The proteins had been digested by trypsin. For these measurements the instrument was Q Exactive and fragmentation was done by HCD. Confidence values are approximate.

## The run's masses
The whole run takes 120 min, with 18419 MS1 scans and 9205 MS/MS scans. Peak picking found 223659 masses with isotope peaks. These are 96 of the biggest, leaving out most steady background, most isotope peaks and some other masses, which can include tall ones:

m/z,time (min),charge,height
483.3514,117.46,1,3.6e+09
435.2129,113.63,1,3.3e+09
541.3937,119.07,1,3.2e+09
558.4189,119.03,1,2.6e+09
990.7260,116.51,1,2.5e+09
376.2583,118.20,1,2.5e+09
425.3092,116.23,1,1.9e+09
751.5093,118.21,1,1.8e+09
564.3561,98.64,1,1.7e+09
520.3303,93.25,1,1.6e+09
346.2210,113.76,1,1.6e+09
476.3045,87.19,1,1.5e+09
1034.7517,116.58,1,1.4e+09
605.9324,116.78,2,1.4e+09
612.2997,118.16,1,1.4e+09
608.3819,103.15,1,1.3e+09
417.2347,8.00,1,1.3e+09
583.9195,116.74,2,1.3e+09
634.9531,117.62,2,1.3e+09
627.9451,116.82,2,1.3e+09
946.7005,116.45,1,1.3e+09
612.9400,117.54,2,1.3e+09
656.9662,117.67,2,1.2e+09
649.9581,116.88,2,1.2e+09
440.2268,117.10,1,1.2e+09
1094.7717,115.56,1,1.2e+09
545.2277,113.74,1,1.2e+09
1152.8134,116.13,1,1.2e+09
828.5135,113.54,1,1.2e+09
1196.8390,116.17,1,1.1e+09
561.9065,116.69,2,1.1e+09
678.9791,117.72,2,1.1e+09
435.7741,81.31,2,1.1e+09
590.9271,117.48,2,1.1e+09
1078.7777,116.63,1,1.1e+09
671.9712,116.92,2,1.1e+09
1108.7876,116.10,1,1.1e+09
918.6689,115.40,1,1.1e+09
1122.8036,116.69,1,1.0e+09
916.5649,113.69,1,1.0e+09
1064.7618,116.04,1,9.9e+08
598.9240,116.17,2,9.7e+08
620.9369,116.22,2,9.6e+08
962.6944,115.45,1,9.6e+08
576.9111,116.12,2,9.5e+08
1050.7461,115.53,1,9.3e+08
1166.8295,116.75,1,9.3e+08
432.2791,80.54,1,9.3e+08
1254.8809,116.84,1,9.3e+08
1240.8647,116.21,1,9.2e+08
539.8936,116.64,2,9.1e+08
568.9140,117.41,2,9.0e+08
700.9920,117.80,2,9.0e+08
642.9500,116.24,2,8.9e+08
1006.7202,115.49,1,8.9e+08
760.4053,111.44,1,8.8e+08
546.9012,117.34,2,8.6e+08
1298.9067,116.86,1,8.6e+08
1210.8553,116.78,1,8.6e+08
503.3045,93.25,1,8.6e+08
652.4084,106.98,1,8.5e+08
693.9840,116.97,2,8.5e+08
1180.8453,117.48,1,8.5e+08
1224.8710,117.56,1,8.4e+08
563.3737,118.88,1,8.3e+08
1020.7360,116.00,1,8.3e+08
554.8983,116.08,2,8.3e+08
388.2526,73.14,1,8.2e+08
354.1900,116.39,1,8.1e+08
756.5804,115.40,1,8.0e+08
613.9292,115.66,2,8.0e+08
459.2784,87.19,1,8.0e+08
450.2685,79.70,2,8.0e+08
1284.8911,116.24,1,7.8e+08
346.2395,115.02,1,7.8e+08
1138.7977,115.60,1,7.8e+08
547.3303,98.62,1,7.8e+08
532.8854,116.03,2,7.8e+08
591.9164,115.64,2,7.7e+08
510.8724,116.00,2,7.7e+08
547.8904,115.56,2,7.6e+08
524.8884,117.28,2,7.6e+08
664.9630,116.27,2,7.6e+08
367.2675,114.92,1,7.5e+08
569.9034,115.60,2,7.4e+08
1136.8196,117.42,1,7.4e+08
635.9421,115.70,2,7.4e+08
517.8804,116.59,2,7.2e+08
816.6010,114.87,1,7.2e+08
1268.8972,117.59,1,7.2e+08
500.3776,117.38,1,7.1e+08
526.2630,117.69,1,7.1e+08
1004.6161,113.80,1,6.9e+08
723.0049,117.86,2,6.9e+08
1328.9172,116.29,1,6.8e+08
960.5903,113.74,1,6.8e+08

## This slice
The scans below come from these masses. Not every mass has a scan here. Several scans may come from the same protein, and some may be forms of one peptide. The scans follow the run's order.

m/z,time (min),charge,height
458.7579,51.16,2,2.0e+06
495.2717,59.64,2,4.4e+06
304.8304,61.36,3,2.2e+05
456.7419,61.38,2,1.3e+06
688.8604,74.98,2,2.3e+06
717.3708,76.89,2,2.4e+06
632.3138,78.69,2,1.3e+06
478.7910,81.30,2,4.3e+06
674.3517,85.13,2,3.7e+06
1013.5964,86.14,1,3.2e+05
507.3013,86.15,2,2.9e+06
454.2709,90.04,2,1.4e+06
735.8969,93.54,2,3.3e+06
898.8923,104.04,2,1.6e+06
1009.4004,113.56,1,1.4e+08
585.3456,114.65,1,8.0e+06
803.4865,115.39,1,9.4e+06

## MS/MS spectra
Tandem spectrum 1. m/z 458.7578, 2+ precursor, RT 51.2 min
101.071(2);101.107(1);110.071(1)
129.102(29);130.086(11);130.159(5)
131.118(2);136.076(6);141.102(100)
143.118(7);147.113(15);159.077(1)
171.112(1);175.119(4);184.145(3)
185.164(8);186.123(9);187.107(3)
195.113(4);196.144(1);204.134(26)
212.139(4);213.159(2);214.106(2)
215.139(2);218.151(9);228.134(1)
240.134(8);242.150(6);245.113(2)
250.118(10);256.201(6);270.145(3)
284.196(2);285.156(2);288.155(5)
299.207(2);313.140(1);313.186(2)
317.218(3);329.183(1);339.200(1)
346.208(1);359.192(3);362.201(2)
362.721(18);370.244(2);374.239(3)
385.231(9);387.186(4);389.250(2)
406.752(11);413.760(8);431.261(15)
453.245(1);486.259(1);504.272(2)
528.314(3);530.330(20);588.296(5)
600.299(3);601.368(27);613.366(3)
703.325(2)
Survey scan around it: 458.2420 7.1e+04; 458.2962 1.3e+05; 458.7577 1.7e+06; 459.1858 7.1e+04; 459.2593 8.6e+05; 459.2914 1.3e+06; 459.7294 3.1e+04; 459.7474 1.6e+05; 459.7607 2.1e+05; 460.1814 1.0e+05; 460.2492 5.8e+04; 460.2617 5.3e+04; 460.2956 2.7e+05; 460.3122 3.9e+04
What it could be:
* [Carbamidomethyl]-SELVNVAK [leaning, 70%]
Fragment ions: y1 147.113, y2 218.151, y3 317.218, y4 431.261, y5 530.330, b3 387.186, b4 486.259, b5 600.299, y1-H2O 129.102, y1-NH3 130.086, y3-H2O 299.207, a3 359.192, imm(K) 101.107

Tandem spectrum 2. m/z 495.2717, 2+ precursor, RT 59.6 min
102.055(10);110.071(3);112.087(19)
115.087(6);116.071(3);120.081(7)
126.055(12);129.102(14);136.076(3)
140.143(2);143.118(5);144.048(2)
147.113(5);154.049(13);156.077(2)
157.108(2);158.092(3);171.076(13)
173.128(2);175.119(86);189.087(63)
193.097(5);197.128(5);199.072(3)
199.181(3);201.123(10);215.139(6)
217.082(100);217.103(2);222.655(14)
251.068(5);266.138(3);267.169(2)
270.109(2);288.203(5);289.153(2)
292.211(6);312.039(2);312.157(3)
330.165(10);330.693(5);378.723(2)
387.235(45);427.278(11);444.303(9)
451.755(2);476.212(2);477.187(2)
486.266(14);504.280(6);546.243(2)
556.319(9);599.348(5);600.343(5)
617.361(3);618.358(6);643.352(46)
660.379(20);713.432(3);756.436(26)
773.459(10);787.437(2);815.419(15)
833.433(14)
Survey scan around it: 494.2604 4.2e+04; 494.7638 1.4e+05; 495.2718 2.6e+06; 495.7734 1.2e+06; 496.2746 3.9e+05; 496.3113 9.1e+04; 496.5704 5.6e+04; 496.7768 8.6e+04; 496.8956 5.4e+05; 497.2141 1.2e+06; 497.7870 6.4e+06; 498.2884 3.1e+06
What it could be:
* SEISELRR [leaning, 70%]
Source protein: Keratin, type I cytoskeletal 14 (KRT14, P02533) (or a close relative), if the peptide is right
Fragment ions: y1 175.119, y3 444.303, y5 660.379, y5++ 330.693, y6 773.459, y6++ 387.235, y7++ 451.755, b2 217.082, b3 330.165, b5 546.243, b7 815.419, y1-H2O 157.108, y1-NH3 158.092, y3-NH3 427.278, y4-NH3 556.319, y5-NH3 643.352, y6-NH3 756.436, y6-NH3++ 378.723, b2-H2O 199.072, b3-H2O 312.157, a2 189.087, precursor-H2O++ 486.266, internal-IS-CO 173.128, internal-IS 201.123, imm(E) 102.055, imm(R-NH3) 112.087

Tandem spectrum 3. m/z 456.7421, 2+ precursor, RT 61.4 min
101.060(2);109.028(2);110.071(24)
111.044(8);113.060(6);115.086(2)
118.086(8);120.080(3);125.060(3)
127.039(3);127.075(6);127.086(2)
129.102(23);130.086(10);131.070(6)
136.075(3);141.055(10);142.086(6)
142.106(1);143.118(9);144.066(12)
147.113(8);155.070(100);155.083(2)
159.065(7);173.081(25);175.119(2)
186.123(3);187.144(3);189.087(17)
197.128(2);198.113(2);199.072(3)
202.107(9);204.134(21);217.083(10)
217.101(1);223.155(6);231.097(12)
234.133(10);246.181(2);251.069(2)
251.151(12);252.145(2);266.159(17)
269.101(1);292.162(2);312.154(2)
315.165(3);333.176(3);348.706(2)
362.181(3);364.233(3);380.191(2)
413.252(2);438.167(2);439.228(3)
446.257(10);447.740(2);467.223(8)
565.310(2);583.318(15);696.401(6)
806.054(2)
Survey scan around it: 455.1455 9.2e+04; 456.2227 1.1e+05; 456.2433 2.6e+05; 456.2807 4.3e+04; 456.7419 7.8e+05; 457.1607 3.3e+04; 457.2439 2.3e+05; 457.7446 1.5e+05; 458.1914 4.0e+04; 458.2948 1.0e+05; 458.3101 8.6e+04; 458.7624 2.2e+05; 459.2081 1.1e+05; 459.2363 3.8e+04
What it could be:
* DTLHLEGK [fairly confident, 95%]
Fragment ions: y1 147.113, y2 204.134, y3 333.176, y4 446.257, y5 583.318, y5++ 292.162, y6 696.401, y6++ 348.706, b2 217.083, b4 467.223, y1-H2O 129.102, y1-NH3 130.086, y2-H2O 186.123, y3-H2O 315.165, y5-H2O 565.310, b2-H2O 199.072, b3-H2O 312.154, a2 189.087, a4 439.228, precursor-H2O++ 447.740, internal-HLE-H2O 362.181, internal-LHL 364.233, internal-HLE 380.191, imm(H) 110.071

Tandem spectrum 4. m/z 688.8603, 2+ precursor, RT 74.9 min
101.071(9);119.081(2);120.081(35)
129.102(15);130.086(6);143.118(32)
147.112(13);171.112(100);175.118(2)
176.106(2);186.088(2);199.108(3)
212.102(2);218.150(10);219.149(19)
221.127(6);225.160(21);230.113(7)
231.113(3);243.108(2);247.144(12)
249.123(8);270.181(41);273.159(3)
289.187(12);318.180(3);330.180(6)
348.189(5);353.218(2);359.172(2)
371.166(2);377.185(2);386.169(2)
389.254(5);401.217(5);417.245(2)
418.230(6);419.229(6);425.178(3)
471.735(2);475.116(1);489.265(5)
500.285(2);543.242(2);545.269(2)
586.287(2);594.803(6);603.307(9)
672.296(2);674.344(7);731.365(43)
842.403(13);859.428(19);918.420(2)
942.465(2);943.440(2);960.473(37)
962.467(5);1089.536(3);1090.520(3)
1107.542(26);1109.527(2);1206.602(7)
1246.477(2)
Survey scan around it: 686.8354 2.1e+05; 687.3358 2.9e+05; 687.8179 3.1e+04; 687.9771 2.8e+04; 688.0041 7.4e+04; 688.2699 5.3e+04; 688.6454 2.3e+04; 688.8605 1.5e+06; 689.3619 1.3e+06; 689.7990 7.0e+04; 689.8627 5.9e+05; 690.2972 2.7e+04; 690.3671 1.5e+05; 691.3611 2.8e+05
What it could be:
* VAVFTQGANAEAAK [confident, 99%]
Fragment ions: y1 147.112, y2 218.150, y3 289.187, y4 418.230, y5 489.265, y6 603.307, y7 674.344, y8 731.365, y9 859.428, y10 960.473, y11 1107.542, y12 1206.602, b2 171.112, b3 270.181, b4 417.245, y1-H2O 129.102, y1-NH3 130.086, y6-NH3 586.287, y9-NH3 842.403, y10-NH3 943.440, y10-H2O++ 471.735, y11-H2O 1089.536, y11-NH3 1090.520, y11-H2O++ 545.269, y12-H2O++ 594.803, b5-H2O 500.285, b10-NH3 942.465, a2 143.118, a4 389.254, internal-QG 186.088, internal-TQ-H2O 212.102, internal-VF-CO 219.149, internal-FT-CO 221.127, internal-TQ 230.113, internal-FT-H2O 231.113, internal-GAN 243.108, internal-VF 247.144, internal-FT 249.123, internal-AVF 318.180, internal-VFT-H2O 330.180, internal-VFT 348.189, internal-QGAN 371.166, internal-ANAE 386.169, internal-AVFT 419.229, imm(Q) 101.071, imm(F) 120.081

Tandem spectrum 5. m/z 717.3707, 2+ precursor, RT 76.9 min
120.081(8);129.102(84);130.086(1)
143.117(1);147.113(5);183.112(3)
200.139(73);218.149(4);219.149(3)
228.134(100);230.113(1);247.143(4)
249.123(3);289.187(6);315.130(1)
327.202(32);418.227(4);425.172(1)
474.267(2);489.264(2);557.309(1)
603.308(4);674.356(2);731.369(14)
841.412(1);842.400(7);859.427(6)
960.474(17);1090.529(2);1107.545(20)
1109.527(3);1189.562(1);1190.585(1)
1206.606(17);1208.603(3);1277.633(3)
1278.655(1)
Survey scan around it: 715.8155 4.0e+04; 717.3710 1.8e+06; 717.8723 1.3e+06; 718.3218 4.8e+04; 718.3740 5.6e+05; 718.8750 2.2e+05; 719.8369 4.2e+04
Compared with scan 4, the neutral mass is about 57.02 Da heavier. Recurring here: scan 4's y5, y6, y7, y8, y9, y10, y11 and y12. Shifted by that mass: that scan's b2 to 228.134, b3 to 327.202, b4 to 474.267.
What it could be:
* [Carbamidomethyl]-VAVFTQGANAEAAK [fairly confident, 85%]
Fragment ions: y1 147.113, y2 218.149, y3 289.187, y4 418.227, y5 489.264, y6 603.308, y7 674.356, y8 731.369, y9 859.427, y10 960.474, y11 1107.545, y12 1206.606, y13 1277.633, b2 228.134, b3 327.202, b4 474.267, y1-NH3 130.086, y9-H2O 841.412, y9-NH3 842.400, y11-NH3 1090.529, y12-NH3 1189.562, b5-H2O 557.309, a1 129.102, a2 200.139, internal-VF-CO 219.149, internal-TQ 230.113, internal-VF 247.143, internal-FT 249.123, internal-NAE 315.130, imm(F) 120.081

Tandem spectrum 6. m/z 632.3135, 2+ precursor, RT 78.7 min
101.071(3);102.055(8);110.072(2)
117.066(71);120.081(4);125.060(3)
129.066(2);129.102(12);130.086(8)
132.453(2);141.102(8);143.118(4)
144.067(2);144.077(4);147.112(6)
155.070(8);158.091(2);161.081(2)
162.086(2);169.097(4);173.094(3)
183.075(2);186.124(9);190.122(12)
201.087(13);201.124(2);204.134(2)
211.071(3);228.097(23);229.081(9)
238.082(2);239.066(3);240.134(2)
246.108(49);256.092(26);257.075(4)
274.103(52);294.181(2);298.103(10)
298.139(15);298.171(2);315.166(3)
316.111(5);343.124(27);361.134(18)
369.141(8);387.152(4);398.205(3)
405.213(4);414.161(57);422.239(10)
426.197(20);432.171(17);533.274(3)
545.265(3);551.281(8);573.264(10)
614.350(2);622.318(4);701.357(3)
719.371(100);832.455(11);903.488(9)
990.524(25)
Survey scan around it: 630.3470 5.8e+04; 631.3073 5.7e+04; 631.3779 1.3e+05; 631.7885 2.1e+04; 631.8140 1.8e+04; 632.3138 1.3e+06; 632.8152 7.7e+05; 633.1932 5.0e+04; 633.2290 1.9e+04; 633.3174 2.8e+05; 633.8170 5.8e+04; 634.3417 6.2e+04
What it could be:
* [Carbamidomethyl]-SESAIPAEQFK [leaning, 70%]
Fragment ions: y1 147.112, y2 294.181, y3 422.239, y4 551.281, y5 622.318, y6 719.371, y7 832.455, y8 903.488, y9 990.524, b2 274.103, b3 361.134, b4 432.171, y1-H2O 129.102, y1-NH3 130.086, y3-NH3 405.213, y4-H2O 533.274, y6-H2O 701.357, b2-H2O 256.092, b3-H2O 343.124, b4-H2O 414.161, a1 117.066, a2 246.108, internal-PA-CO 141.102, internal-PA 169.097, internal-AE-CO 173.094, internal-AE-H2O 183.075, internal-AE 201.087, internal-PAE 298.139, internal-PAEQ 426.197, internal-PAEQF 573.264, imm(Q) 101.071, imm(E) 102.055, imm(F) 120.081

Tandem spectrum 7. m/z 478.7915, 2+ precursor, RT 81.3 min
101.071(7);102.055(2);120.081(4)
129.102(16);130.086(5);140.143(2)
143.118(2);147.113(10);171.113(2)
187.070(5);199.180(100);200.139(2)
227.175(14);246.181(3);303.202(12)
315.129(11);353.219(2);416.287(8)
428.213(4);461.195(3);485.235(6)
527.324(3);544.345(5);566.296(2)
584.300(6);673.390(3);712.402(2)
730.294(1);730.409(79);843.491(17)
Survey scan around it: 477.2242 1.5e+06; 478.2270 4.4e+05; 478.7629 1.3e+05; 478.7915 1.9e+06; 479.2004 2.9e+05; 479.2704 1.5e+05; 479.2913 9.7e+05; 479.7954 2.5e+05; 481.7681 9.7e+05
What it could be:
* IIGEQLGVK [confident, 99%]
Fragment ions: y1 147.113, y2 246.181, y3 303.202, y4 416.287, y5 544.345, y6 673.390, y7 730.409, y8 843.491, b2 227.175, y1-H2O 129.102, y1-NH3 130.086, y7-H2O 712.402, a2 199.180, internal-IG-CO 143.118, internal-IG 171.113, internal-GE 187.070, internal-GEQ 315.129, internal-IGEQ 428.213, imm(Q) 101.071, imm(E) 102.055

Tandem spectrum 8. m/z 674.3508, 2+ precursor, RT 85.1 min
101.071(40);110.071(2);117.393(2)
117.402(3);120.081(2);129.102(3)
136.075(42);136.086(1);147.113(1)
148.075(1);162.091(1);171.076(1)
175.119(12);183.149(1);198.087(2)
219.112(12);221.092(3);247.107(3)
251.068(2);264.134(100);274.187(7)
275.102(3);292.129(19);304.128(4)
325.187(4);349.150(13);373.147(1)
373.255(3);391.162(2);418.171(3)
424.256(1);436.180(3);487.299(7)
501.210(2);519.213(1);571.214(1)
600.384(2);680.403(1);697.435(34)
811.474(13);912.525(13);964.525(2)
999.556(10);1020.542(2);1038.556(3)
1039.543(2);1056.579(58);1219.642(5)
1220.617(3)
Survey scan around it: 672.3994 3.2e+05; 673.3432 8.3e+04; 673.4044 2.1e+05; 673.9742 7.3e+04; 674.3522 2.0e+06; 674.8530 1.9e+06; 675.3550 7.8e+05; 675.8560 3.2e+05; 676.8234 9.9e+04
What it could be:
* [Carbamidomethyl]-AYGSTNPINVVR [leaning, 75%]
Fragment ions: y1 175.119, y2 274.187, y3 373.255, y4 487.299, y5 600.384, y6 697.435, y7 811.474, y8 912.525, y9 999.556, y10 1056.579, y11 1219.642, b2 292.129, b3 349.150, b4 436.180, y6-NH3 680.403, y10-NH3 1039.543, b4-H2O 418.171, a1 101.071, a2 264.134, internal-YG 221.092, internal-NPI 325.187, internal-PINV 424.256, imm(Y) 136.075

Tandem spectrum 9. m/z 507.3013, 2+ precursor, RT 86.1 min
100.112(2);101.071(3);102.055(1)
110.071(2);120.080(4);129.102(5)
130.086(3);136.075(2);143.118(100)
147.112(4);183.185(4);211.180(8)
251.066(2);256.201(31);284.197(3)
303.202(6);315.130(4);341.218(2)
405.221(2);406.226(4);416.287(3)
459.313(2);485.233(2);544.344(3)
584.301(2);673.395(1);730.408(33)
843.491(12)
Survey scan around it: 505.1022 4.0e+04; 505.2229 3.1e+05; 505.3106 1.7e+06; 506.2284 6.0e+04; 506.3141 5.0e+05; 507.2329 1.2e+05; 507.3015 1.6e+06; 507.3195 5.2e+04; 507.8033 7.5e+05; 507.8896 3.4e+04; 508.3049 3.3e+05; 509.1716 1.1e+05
Relative to scan 7, the neutral mass is about 57.02 Da heavier. Shared peaks include scan 7's y1, y3, y4, y5, y7 and y8. Shifted by that mass: that scan's b2 to 284.197.
What it could be:
* [Carbamidomethyl]-IIGEQLGVK [fairly confident, 90%]
Fragment ions: y1 147.112, y3 303.202, y4 416.287, y5 544.344, y7 730.408, y8 843.491, b2 284.197, b3 341.218, y1-H2O 129.102, y1-NH3 130.086, a1 143.118, a2 256.201, internal-GEQ 315.130, imm(Q) 101.071, imm(E) 102.055

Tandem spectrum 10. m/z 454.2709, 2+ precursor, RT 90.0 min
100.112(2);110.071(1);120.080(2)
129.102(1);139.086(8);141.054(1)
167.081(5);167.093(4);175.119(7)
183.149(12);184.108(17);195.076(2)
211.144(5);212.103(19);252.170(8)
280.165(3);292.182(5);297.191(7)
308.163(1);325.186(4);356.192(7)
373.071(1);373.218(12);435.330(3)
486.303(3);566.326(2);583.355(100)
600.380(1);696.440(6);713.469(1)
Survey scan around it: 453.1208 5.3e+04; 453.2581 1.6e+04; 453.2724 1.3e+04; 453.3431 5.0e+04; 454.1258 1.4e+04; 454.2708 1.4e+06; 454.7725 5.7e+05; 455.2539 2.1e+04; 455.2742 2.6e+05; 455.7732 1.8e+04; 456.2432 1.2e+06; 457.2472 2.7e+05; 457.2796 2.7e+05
What it could be:
* [Carbamidomethyl]-GPIPLPTR [leaning, 65%]
Fragment ions: y1 175.119, y3 373.218, y4 486.303, y5 583.355, y5++ 292.182, y6 696.440, b2 212.103, b3 325.186, y3-NH3 356.192, y5-NH3 566.326, a2 184.108, a3 297.191, internal-PI-CO 183.149, internal-PI 211.144

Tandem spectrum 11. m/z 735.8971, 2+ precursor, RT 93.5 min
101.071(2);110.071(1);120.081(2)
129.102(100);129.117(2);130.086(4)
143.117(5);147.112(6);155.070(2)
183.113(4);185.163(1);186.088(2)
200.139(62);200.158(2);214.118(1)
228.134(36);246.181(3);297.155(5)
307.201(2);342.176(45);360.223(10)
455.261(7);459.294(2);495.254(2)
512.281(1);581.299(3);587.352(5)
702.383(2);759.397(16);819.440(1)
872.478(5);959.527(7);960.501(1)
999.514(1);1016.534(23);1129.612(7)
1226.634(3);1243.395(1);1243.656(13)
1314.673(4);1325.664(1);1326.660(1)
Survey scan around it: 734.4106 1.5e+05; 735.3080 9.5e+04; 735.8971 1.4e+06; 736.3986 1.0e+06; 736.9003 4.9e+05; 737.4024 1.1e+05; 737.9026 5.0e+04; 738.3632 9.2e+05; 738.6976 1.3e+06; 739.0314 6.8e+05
What it could be:
* [Carbamidomethyl]-VANLGSLGDQVNVK [leaning, 65%]
Fragment ions: y1 147.112, y2 246.181, y3 360.223, y4 459.294, y5 587.352, y6 702.383, y7 759.397, y8 872.478, y10 1016.534, y11 1129.612, y12 1243.656, b2 228.134, b3 342.176, b4 455.261, b5 512.281, y1-NH3 130.086, y10-NH3 999.514, y12-NH3 1226.634, b5-NH3 495.254, b6-H2O 581.299, a1 129.102, a2 200.139, internal-AN 186.088, internal-VN 214.118, imm(Q) 101.071

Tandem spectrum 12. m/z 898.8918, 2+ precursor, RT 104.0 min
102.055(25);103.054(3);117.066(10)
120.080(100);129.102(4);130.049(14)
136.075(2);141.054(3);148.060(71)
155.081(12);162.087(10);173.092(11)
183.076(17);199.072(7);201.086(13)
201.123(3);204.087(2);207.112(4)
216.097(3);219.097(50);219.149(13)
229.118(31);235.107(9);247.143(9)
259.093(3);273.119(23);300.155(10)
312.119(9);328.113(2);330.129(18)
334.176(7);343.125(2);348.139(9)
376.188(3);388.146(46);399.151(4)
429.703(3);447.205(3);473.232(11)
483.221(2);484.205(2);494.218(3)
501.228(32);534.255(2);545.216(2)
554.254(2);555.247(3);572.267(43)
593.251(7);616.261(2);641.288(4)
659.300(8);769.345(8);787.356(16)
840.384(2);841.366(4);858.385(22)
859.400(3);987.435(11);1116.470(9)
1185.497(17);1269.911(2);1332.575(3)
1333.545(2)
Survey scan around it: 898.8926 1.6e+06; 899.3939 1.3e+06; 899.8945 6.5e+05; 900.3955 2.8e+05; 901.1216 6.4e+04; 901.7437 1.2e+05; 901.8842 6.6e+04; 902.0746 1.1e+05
What it could be:
* [Carbamidomethyl]-SQDLASQAEESFVEAE [tentative, 55%]
* SQD[Carbamidomethyl]LASQAEESFVEAE [doubtful, 10%]
Fragment ions, assuming the first: y1 148.060, y2 219.097, y3 348.139, y4 447.205, b2 273.119, b3 388.146, b4 501.228, b5 572.267, b6 659.300, b7 787.356, b8 858.385, b9 987.435, b10 1116.470, y1-H2O 130.049, y2-H2O 201.086, y3-H2O 330.129, b4-H2O 483.221, b4-NH3 484.205, b5-H2O 554.254, b6-H2O 641.288, b7-H2O 769.345, b8-H2O 840.384, b8-NH3 841.366, b11-H2O 1185.497, b12-H2O 1332.575, b12-NH3 1333.545, a1 117.066, a4 473.232, internal-DL-CO 201.123, internal-SF-CO 207.112, internal-SQ 216.097, internal-FV-CO 219.149, internal-DL 229.118, internal-SF 235.107, internal-FV 247.143, internal-EE 259.093, internal-DLA 300.155, internal-SFV 334.176, internal-FVE 376.188, imm(E) 102.055, imm(F) 120.080

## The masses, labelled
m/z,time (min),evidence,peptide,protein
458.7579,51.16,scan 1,[Carbamidomethyl]-SELVNVAK (uncertain),-
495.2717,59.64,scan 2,SEISELRR (uncertain),"KRT14 (or a close relative), if the peptide is right"
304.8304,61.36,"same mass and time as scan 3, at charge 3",DTLHLEGK,-
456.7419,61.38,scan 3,DTLHLEGK,-
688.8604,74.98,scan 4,VAVFTQGANAEAAK,-
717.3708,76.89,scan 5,[Carbamidomethyl]-VAVFTQGANAEAAK,-
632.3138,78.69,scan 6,[Carbamidomethyl]-SESAIPAEQFK (uncertain),-
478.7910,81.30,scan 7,IIGEQLGVK,-
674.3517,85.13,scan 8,[Carbamidomethyl]-AYGSTNPINVVR (uncertain),-
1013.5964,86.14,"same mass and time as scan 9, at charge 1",[Carbamidomethyl]-IIGEQLGVK,-
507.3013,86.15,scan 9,[Carbamidomethyl]-IIGEQLGVK,-
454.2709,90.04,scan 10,[Carbamidomethyl]-GPIPLPTR (uncertain),-
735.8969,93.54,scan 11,[Carbamidomethyl]-VANLGSLGDQVNVK (uncertain),-
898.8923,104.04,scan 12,[Carbamidomethyl]-SQDLASQAEESFVEAE (uncertain),-
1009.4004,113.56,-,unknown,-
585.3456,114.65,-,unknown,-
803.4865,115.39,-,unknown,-